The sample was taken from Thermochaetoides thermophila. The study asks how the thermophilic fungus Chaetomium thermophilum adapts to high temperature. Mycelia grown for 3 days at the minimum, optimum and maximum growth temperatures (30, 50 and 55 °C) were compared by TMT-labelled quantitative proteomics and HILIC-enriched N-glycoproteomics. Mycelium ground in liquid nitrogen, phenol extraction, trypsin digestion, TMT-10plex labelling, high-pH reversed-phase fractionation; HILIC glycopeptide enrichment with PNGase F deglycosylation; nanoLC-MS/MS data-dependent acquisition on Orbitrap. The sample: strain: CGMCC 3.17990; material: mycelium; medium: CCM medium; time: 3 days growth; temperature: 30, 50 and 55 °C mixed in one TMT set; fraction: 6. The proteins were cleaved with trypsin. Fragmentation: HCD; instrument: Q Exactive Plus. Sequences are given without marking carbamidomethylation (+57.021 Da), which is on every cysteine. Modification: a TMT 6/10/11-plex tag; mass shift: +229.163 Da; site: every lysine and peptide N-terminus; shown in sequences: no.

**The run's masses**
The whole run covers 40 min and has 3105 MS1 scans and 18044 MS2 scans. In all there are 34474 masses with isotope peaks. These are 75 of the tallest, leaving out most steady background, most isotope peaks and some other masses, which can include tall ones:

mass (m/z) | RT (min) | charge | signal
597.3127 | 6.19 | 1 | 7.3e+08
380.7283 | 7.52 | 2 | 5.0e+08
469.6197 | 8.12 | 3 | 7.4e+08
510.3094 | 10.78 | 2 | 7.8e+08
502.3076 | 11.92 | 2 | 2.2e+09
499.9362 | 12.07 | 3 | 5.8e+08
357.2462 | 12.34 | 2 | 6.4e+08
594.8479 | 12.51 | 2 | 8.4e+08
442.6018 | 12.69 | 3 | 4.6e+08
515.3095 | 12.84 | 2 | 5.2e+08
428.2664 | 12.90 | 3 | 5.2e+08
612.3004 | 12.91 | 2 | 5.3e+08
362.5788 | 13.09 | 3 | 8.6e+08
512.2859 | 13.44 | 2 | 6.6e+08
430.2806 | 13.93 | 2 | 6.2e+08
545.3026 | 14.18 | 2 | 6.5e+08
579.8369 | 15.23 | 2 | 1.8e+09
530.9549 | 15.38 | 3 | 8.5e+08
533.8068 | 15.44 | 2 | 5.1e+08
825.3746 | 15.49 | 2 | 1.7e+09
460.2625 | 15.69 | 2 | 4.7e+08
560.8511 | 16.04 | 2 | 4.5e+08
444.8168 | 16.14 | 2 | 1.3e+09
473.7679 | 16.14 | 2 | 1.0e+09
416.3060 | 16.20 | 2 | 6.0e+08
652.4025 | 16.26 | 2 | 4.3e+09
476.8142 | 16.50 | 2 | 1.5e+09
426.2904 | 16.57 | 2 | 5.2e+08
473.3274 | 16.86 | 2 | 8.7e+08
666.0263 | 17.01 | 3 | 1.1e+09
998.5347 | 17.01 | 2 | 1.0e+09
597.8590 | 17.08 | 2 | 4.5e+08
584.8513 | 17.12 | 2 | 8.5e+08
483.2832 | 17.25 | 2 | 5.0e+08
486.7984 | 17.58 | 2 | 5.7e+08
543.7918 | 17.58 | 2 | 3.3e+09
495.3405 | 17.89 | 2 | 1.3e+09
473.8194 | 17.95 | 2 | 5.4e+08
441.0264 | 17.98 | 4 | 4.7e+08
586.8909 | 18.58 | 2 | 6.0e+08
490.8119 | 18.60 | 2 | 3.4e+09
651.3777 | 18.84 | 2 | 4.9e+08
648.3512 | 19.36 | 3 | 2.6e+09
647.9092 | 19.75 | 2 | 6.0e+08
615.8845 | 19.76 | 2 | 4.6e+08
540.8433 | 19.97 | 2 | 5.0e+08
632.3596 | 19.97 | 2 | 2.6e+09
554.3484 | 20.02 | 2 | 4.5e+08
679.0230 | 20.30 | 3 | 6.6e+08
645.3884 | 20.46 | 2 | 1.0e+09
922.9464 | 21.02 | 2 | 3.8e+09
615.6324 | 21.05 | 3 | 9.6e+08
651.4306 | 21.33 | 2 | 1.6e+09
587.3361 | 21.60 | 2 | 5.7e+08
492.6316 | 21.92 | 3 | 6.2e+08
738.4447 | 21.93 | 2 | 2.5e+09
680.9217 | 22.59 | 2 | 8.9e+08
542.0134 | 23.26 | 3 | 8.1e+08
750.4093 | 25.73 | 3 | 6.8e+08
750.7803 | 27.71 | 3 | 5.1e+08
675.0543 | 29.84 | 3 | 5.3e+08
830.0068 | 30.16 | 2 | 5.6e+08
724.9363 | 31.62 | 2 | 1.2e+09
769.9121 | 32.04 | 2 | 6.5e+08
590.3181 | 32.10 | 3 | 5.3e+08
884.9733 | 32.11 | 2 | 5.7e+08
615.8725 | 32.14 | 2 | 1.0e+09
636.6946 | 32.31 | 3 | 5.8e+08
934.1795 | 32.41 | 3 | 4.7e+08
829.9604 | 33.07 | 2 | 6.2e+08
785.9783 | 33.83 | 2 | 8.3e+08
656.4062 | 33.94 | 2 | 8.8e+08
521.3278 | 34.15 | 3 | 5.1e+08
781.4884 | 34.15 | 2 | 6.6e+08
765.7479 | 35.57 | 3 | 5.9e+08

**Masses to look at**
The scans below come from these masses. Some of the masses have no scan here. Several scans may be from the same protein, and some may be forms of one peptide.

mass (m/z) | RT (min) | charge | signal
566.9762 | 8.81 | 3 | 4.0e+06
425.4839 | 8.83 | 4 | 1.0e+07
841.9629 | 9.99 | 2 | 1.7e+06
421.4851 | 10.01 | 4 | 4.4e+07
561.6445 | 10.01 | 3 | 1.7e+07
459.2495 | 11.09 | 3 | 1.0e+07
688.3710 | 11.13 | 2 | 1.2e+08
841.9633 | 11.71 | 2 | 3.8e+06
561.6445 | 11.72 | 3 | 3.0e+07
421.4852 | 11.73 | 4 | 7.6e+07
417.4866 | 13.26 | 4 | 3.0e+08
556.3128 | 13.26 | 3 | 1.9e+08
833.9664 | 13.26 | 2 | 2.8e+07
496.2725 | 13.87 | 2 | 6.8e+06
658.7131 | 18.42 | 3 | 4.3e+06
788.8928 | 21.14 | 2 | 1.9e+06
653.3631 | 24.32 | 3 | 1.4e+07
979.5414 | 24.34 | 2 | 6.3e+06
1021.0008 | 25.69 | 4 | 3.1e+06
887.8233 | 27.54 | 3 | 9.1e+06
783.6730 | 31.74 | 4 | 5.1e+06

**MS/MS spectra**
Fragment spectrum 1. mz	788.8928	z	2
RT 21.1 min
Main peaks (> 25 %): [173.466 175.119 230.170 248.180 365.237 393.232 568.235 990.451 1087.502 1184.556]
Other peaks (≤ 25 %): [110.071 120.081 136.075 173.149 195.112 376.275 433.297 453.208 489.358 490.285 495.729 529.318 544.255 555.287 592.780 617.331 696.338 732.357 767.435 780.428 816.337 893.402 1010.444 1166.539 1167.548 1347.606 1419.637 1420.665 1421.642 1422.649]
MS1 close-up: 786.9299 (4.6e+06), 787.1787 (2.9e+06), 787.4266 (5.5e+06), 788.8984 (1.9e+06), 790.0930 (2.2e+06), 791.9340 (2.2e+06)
Sequence: YPPPPLDDYDR
Confidence: 0.99
What each peak is: 136.075 (imm Y); 175.119 (y1); 195.112 (int(PP)); 230.170 (intact tag); 365.237 (a1); 393.232 (b1); 453.208 (y3); 490.285 (b2); 495.729 (y8++); 544.255 (y9++); 568.235 (y4); 592.780 (y10++); 617.331 (int(PPPPLD)); 893.402 (y7); 990.451 (y8); 1087.502 (y9); 1166.539 (y10-H2O); 1167.548 (y10-H2O iso1); 1184.556 (y10)

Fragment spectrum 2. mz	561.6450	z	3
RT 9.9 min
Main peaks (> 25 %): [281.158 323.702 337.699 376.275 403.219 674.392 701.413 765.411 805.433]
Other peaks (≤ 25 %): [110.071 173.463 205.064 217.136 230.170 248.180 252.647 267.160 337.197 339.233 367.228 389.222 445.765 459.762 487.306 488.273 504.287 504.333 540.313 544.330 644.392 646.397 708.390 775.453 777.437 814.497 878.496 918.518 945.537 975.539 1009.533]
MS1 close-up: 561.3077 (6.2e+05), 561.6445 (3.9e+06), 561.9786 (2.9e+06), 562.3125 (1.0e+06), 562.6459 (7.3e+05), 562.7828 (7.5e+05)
Sequence: HHGIMIGM[Oxidation]GQK
Confidence: 0.99
What each peak is: 110.071 (imm H); 205.064 (int(GM[Oxidation])); 230.170 (intact tag); 252.647 (b2++); 281.158 (b3++); 337.699 (b4++); 339.233 (a1); 367.228 (b1); 376.275 (y1); 403.219 (b5++); 459.762 (b6++); 487.306 (y2-NH3); 488.273 (b7++); 504.287 (b2); 504.333 (y2); 540.313 (precursor-CH4SO+++); 544.330 (y3-NH3); 644.392 (y4-CH4SO); 646.397 (a4); 674.392 (b4); 701.413 (y5-CH4SO); 708.390 (y4); 765.411 (y5); 777.437 (a5); 805.433 (b5); 814.497 (y6-CH4SO); 878.496 (y6); 918.518 (b6); 945.537 (y7-CH4SO); 975.539 (b7); 1009.533 (y7)

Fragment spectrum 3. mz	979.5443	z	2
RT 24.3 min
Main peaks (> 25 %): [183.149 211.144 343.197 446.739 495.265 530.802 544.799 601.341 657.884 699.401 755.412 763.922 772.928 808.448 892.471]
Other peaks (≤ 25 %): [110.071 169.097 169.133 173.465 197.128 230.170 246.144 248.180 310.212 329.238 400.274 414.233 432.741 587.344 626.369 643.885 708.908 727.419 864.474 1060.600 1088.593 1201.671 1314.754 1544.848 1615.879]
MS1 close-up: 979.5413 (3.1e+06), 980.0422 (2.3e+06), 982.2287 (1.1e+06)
Sequence: VAPEEHPVLLTEAPIN
Confidence: 0.99
What each peak is: 110.071 (imm H); 169.097 (int(AP)); 169.133 (int(PV-CO)); 183.149 (int(PI-CO)); 197.128 (int(PV)); 211.144 (int(PI)); 230.170 (intact tag); 246.144 (y2); 310.212 (int(PVL)); 329.238 (b1); 343.197 (y3); 400.274 (b2); 414.233 (y4); 544.799 (b8++); 601.341 (b9++); 626.369 (b4); 657.884 (b10++); 699.401 (b11-H2O++); 727.419 (a5); 755.412 (b5); 763.922 (b12-H2O++); 772.928 (b12++); 808.448 (b13++); 864.474 (a6); 892.471 (b6); 1060.600 (a8); 1088.593 (b8); 1201.671 (b9); 1314.754 (b10); 1544.848 (b12); 1615.879 (b13)

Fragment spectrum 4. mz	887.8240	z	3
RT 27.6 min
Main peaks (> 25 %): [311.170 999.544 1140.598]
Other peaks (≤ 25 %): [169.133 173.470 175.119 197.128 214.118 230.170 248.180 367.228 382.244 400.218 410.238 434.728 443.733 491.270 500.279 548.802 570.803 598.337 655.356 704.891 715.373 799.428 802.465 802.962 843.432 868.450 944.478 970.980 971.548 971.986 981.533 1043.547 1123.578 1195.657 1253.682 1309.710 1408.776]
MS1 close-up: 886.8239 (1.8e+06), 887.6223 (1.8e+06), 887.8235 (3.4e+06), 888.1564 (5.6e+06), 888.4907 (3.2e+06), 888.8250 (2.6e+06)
Sequence: HLGFDSIPVNVIPVTQSQPVER
Confidence: 0.99
What each peak is: 169.133 (int(PV-CO)); 175.119 (y1); 197.128 (int(PV)); 214.118 (int(VN)); 230.170 (intact tag); 311.170 (int(PVN)); 367.228 (b1); 400.218 (b5++); 410.238 (int(PVNV)); 434.728 (b6-H2O++); 443.733 (b6++); 491.270 (b7-H2O++); 500.279 (y4); 548.802 (b8++); 570.803 (y10++); 598.337 (b9++); 655.356 (b10++); 704.891 (b11++); 715.373 (y6); 799.428 (b5); 843.432 (y7); 868.450 (b6-H2O); 944.478 (y8); 971.548 (a7); 981.533 (b7-H2O); 999.544 (b7); 1043.547 (y9); 1123.578 (y10-NH3); 1140.598 (y10); 1195.657 (b9); 1253.682 (y11); 1309.710 (b10); 1408.776 (b11)

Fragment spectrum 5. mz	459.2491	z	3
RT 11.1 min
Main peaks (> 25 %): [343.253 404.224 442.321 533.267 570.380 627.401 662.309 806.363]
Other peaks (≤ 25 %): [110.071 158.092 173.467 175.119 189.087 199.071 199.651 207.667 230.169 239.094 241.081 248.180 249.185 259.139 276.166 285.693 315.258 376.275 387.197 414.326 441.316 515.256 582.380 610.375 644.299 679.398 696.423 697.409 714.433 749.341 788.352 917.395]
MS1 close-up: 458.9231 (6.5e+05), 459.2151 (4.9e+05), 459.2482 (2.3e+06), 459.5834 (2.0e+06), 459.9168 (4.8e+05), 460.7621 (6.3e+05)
Sequence: LVQGSEEQTR
Confidence: 0.99
What each peak is: 158.092 (y1-NH3); 175.119 (y1); 230.169 (intact tag); 259.139 (y2-NH3); 276.166 (y2); 315.258 (a1); 343.253 (b1); 387.197 (y3-NH3); 404.224 (y3); 414.326 (a2); 442.321 (b2); 515.256 (y4-H2O); 533.267 (y4); 570.380 (b3); 610.375 (b4-NH3); 627.401 (b4); 644.299 (y5-H2O); 662.309 (y5); 696.423 (b5-H2O); 697.409 (b5-NH3); 714.433 (b5); 749.341 (y6); 788.352 (y7-H2O); 806.363 (y7); 917.395 (y8-NH3)

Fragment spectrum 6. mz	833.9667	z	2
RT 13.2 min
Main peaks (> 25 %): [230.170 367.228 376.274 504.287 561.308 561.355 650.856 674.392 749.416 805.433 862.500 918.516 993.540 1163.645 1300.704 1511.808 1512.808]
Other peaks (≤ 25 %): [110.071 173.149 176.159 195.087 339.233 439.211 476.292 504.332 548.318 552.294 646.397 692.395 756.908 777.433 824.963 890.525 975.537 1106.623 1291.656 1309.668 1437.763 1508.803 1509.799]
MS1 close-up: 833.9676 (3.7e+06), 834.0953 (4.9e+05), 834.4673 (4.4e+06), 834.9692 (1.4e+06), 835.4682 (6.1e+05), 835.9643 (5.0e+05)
Compared with scan 2, this peptide measures about 15.99 Da lighter. Recurring here: scan 2's b1, b2, b4, b5, b6, b7, y1 and y2. Shifted by that mass: that scan's y4 to 692.395, y5 to 749.416, y6 to 862.500, y7 to 993.540.
Sequence: HHGIMIGMGQK
Confidence: 0.99
What each peak is: 110.071 (imm H); 195.087 (int(HG)); 230.170 (intact tag); 339.233 (a1); 367.228 (b1); 376.274 (y1); 439.211 (int(HGIM)); 476.292 (a2); 504.287 (b2); 504.332 (y2); 561.308 (b3); 561.355 (y3); 646.397 (a4); 650.856 (y10++); 674.392 (b4); 692.395 (y4); 749.416 (y5); 777.433 (a5); 805.433 (b5); 824.963 (precursor-H2O++); 862.500 (y6); 890.525 (a6); 918.516 (b6); 975.537 (b7); 993.540 (y7); 1106.623 (y8); 1163.645 (y9); 1291.656 (b10); 1300.704 (y10)

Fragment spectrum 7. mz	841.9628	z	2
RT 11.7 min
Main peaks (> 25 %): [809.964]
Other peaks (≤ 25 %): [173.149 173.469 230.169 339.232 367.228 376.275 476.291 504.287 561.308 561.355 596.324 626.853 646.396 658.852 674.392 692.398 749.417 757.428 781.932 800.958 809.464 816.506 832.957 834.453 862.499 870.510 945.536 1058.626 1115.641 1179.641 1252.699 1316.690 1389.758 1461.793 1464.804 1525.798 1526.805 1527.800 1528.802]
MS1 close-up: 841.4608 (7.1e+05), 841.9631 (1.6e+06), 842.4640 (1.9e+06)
Same neutral mass as scan 2, in a different charge state, but 2 min later. A modification may sit on another residue here, which would move the fragments between the two sites. Recurring here: that scan's b1, b2, b4 and y1.
Sequence: HHGIM[Oxidation]IGMGQK
Confidence: 0.99
What each peak is: 230.169 (intact tag); 339.232 (a1); 367.228 (b1); 376.275 (y1); 476.291 (a2); 504.287 (b2); 561.308 (b3); 561.355 (y3); 626.853 (y10-CH4SO++); 646.396 (a4); 658.852 (y10++); 674.392 (b4); 692.398 (y4); 749.417 (y5); 757.428 (b5-CH4SO); 809.964 (precursor-CH4SO++); 832.957 (precursor-H2O++); 862.499 (y6); 870.510 (b6-CH4SO); 945.536 (y7-CH4SO); 1058.626 (y8-CH4SO); 1115.641 (y9-CH4SO); 1179.641 (y9); 1252.699 (y10-CH4SO); 1316.690 (y10)

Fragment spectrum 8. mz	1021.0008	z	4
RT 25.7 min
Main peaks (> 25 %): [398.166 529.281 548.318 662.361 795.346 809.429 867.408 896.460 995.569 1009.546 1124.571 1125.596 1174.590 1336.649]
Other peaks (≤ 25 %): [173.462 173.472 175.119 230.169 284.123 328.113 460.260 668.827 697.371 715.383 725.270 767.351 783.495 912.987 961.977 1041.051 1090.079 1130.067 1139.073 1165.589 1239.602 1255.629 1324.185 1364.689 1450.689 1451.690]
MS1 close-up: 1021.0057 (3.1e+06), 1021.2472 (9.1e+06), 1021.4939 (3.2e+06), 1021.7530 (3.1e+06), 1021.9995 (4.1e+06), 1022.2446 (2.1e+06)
Sequence: TES[Phospho]PAPTSTATPDKPASVAPGENPDDISFNPYIR
Confidence: 0.98
What each peak is: 175.119 (y1); 230.169 (intact tag); 284.123 (int(PGE)); 328.113 (int(PDD)); 398.166 (int(PGEN)); 460.260 (b2); 529.281 (b3-H3PO4); 548.318 (y4); 662.361 (y5); 668.827 (y11++); 697.371 (b5-H3PO4); 767.351 (a5); 795.346 (b5); 809.429 (y6); 867.408 (y15++); 896.460 (y7); 912.987 (b14-H3PO4++); 961.977 (b14++); 1009.546 (y8); 1090.079 (b18-H3PO4++); 1124.571 (y9); 1125.596 (b19-H3PO4++); 1130.067 (b18-H2O++); 1139.073 (b18++); 1165.589 (b19-H2O++); 1174.590 (b19++); 1239.602 (y10); 1255.629 (b11-H3PO4); 1324.185 (b23-H3PO4++); 1336.649 (y11); 1364.689 (y23++)

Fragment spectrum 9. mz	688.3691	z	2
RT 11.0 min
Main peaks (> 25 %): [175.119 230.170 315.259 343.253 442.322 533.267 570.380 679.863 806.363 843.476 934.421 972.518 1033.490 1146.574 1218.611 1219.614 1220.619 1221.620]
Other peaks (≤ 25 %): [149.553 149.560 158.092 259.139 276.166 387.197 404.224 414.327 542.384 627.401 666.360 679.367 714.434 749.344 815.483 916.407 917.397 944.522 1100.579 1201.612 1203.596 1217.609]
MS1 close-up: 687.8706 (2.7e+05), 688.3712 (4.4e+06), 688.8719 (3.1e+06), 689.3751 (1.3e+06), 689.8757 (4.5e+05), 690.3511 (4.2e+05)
Same neutral mass as scan 5, at another charge and at about the same time. Recurring here: scan 5's b4, b5, y1, y2, y3, y4, y6 and y7.
Sequence: LVQGSEEQTR
Confidence: 0.99
What each peak is: 158.092 (y1-NH3); 175.119 (y1); 230.170 (intact tag); 259.139 (y2-NH3); 276.166 (y2); 315.259 (a1); 343.253 (b1); 387.197 (y3-NH3); 404.224 (y3); 414.327 (a2); 442.322 (b2); 533.267 (y4); 542.384 (a3); 570.380 (b3); 627.401 (b4); 679.367 (precursor-H2O++); 679.863 (precursor-NH3++); 714.434 (b5); 749.344 (y6); 806.363 (y7); 815.483 (a6); 843.476 (b6); 916.407 (y8-H2O); 917.397 (y8-NH3); 934.421 (y8); 944.522 (a7); 972.518 (b7); 1033.490 (y9); 1100.579 (b8)

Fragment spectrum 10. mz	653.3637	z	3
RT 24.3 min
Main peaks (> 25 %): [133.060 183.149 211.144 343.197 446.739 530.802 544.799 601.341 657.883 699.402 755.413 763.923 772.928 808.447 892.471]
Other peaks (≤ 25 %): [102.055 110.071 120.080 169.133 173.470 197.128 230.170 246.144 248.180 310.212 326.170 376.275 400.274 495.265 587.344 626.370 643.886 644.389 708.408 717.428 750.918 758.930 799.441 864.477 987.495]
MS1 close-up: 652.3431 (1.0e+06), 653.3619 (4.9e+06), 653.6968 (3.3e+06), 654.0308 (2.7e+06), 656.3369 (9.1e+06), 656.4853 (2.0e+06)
The same neutral mass as scan 3, in a different charge state and at about the same time. Shared peaks include scan 3's b6, b8++, b9++, b10++, b12++, b13++, y2 and y3.
Sequence: VAPEEHPVLLTEAPIN
Confidence: 0.99
What each peak is: 102.055 (imm E); 110.071 (imm H); 133.060 (y1); 169.133 (int(PV-CO)); 183.149 (int(PI-CO)); 197.128 (int(PV)); 211.144 (int(PI)); 230.170 (intact tag); 246.144 (y2); 310.212 (int(PVL)); 326.170 (y3-NH3); 343.197 (y3); 400.274 (b2); 446.739 (b6++); 495.265 (b7++); 544.799 (b8++); 601.341 (b9++); 626.370 (b4); 657.883 (b10++); 699.402 (b11-H2O++); 708.408 (b11++); 755.413 (b5); 763.923 (b12-H2O++); 772.928 (b12++); 799.441 (b13-H2O++); 808.447 (b13++); 864.477 (a6); 892.471 (b6)

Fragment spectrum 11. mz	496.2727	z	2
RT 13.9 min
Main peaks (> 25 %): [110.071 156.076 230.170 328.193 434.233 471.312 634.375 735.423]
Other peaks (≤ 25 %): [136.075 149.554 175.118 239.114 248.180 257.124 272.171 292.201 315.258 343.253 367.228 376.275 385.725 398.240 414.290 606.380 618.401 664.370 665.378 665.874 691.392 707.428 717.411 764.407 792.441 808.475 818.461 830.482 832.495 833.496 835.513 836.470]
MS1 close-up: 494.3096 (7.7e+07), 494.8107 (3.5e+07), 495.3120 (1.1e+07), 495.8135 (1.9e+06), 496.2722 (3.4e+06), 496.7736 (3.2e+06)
Sequence: IAGYTTH
Confidence: 0.99
What each peak is: 110.071 (imm H); 136.075 (imm Y); 156.076 (y1); 230.170 (intact tag); 239.114 (y2-H2O); 257.124 (y2); 315.258 (a1); 343.253 (b1); 414.290 (b2); 471.312 (b3); 606.380 (a4); 634.375 (b4); 707.428 (a5); 717.411 (b5-H2O); 735.423 (b5); 808.475 (a6); 818.461 (b6-H2O); 836.470 (b6)

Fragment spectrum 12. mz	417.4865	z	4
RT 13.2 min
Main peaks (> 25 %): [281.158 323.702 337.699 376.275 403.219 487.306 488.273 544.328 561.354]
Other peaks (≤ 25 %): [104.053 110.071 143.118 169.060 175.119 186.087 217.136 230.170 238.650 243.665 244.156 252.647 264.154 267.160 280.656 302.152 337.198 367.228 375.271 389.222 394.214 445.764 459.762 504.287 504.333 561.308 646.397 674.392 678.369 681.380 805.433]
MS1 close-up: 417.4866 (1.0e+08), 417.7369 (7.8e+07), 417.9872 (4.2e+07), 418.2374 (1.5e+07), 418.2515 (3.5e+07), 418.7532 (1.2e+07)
The same neutral mass as scan 6, at another charge and at about the same time. Recurring here: that scan's b1, b2, b3, b4, b5, y1, y2 and y3.
Sequence: HHGIMIGMGQK
Confidence: 0.99
What each peak is: 104.053 (imm M); 110.071 (imm H); 186.087 (int(GQ)); 230.170 (intact tag); 244.156 (y2-NH3++); 252.647 (b2++); 281.158 (b3++); 302.152 (int(GIM)); 337.699 (b4++); 367.228 (b1); 376.275 (y1); 394.214 (b5-H2O++); 403.219 (b5++); 459.762 (b6++); 487.306 (y2-NH3); 488.273 (b7++); 504.287 (b2); 504.333 (y2); 544.328 (y3-NH3); 561.308 (b3); 561.354 (y3); 646.397 (a4); 674.392 (b4); 805.433 (b5)

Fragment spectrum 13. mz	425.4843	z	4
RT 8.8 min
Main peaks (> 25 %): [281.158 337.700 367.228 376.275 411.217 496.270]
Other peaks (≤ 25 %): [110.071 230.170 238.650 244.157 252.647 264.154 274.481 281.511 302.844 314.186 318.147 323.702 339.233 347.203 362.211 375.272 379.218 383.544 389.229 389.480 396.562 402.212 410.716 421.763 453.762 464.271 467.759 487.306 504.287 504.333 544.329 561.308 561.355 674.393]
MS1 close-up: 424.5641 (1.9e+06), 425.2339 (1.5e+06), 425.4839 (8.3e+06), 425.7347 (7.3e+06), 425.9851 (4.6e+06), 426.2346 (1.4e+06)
Relative to scan 2, the neutral mass is about 15.99 Da heavier. The peaks in common include scan 2's b1, b2, b2++, b3++, b4, b4++, y1 and y2. Shifted by that mass, divided by the ion's charge: that scan's b5++ to 411.217, b6++ to 467.759, b7++ to 496.270.
Sequence: HHGIM[Oxidation]IGM[Oxidation]GQK
Confidence: 0.99
What each peak is: 110.071 (imm H); 230.170 (intact tag); 244.157 (y2-NH3++); 252.647 (b2++); 274.481 (b5+++); 281.158 (b3++); 318.147 (int(GIM[Oxidation])); 337.700 (b4++); 339.233 (a1); 367.228 (b1); 376.275 (y1); 402.212 (b5-H2O++); 411.217 (b5++); 467.759 (b6++); 487.306 (y2-NH3); 496.270 (b7++); 504.287 (b2); 504.333 (y2); 544.329 (y3-NH3); 561.308 (b3); 561.355 (y3); 674.393 (b4)

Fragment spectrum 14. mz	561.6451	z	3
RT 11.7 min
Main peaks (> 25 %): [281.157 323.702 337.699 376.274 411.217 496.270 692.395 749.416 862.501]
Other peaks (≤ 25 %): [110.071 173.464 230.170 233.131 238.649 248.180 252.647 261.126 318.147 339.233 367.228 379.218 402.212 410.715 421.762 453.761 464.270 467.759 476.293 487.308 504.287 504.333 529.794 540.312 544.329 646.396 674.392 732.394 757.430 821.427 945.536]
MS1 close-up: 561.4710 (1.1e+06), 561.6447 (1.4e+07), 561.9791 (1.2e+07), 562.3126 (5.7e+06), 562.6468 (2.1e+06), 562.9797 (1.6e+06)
Same precursor as scan 2, but 2 min later. A modification may sit on another residue here, which would move the fragments between the two sites. Shared peaks include scan 2's b1, b2, b2++, b3++, b4, b4++, y1 and y2.
Sequence: HHGIM[Oxidation]IGMGQK
Confidence: 0.99
What each peak is: 110.071 (imm H); 230.170 (intact tag); 233.131 (int(IM[Oxidation]-CO)); 252.647 (b2++); 261.126 (int(IM[Oxidation])); 281.157 (b3++); 318.147 (int(GIM[Oxidation])); 337.699 (b4++); 339.233 (a1); 367.228 (b1); 376.274 (y1); 402.212 (b5-H2O++); 411.217 (b5++); 467.759 (b6++); 476.293 (a2); 487.308 (y2-NH3); 496.270 (b7++); 504.287 (b2); 504.333 (y2); 540.312 (precursor-CH4SO+++); 544.329 (y3-NH3); 646.396 (a4); 674.392 (b4); 692.395 (y4); 732.394 (y5-NH3); 749.416 (y5); 757.430 (b5-CH4SO); 821.427 (b5); 862.501 (y6); 945.536 (y7-CH4SO)

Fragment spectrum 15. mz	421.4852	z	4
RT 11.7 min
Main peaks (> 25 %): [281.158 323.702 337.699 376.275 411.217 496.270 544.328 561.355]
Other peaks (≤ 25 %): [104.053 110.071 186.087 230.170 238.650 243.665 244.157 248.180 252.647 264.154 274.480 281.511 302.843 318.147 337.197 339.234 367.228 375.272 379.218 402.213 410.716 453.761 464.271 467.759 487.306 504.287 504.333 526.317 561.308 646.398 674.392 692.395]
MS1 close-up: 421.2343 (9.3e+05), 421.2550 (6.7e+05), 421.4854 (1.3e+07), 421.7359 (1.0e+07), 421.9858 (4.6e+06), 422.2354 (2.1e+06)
Same neutral mass as scan 7, at another charge and at about the same time. Recurring here: that scan's b1, b2, b3, b4, y1, y3 and y4.
Sequence: HHGIM[Oxidation]IGMGQK
Confidence: 0.99
What each peak is: 104.053 (imm M); 110.071 (imm H); 186.087 (int(GQ)); 230.170 (intact tag); 244.157 (y2-NH3++); 252.647 (b2++); 274.480 (b5+++); 281.158 (b3++); 318.147 (int(GIM[Oxidation])); 337.699 (b4++); 339.234 (a1); 367.228 (b1); 376.275 (y1); 402.213 (b5-H2O++); 411.217 (b5++); 467.759 (b6++); 487.306 (y2-NH3); 496.270 (b7++); 504.287 (b2); 504.333 (y2); 544.328 (y3-NH3); 561.308 (b3); 561.355 (y3); 646.398 (a4); 674.392 (b4); 692.395 (y4)

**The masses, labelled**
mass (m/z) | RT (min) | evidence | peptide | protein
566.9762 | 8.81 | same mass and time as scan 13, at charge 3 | HHGIM[Oxidation]IGM[Oxidation]GQK | Actin (G0SE15)
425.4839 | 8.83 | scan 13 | HHGIM[Oxidation]IGM[Oxidation]GQK | Actin (G0SE15)
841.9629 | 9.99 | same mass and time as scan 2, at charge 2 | HHGIMIGM[Oxidation]GQK | Actin (G0SE15)
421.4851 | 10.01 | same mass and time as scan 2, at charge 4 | HHGIMIGM[Oxidation]GQK | Actin (G0SE15)
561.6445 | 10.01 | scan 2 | HHGIMIGM[Oxidation]GQK | Actin (G0SE15)
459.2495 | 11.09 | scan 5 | LVQGSEEQTR | YAG7-like dimerisation domain-containing protein (G0RYF2)
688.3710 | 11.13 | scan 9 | LVQGSEEQTR | YAG7-like dimerisation domain-containing protein (G0RYF2)
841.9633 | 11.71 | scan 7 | HHGIM[Oxidation]IGMGQK | Actin (G0SE15)
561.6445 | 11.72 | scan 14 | HHGIM[Oxidation]IGMGQK | Actin (G0SE15)
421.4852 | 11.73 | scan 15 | HHGIM[Oxidation]IGMGQK | Actin (G0SE15)
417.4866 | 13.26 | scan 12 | HHGIMIGMGQK | Actin (G0SE15)
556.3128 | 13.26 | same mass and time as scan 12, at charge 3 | HHGIMIGMGQK | Actin (G0SE15)
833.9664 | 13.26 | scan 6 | HHGIMIGMGQK | Actin (G0SE15)
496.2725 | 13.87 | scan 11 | IAGYTTH | 40S ribosomal protein S17-like protein (G0S871)
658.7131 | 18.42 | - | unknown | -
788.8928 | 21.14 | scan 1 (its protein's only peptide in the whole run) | YPPPPLDDYDR | Splicing factor srp2-like protein (G0S8X5) (rests on one peptide)
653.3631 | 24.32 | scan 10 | VAPEEHPVLLTEAPIN | Actin (G0SE15)
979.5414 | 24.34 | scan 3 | VAPEEHPVLLTEAPIN | Actin (G0SE15)
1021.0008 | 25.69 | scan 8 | TES[Phospho]PAPTSTATPDKPASVAPGENPDDISFNPYIR | YAG7-like dimerisation domain-containing protein (G0RYF2)
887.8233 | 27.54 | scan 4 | HLGFDSIPVNVIPVTQSQPVER | 40S ribosomal protein S17-like protein (G0S871)
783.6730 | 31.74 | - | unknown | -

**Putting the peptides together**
- Scans 2, 3, 6, 7, 10, 12, 13, 14 and 15: 2 peptides of Actin (CTHT_0062070, G0SE15, Chaetomium thermophilum). These scans cover residues 40-50 and 96-111 of its 375 residues.
- Scans 4 and 11: 2 peptides of 40S ribosomal protein S17-like protein (CTHT_0037790, G0S871, Chaetomium thermophilum). These scans cover residues 50-56 and 114-135 of its 143 residues.
- Scans 5, 8 and 9: 2 peptides of YAG7-like dimerisation domain-containing protein (CTHT_0006480, G0RYF2, Chaetomium thermophilum). These scans cover residues 29-62 and 228-237 of its 466 residues.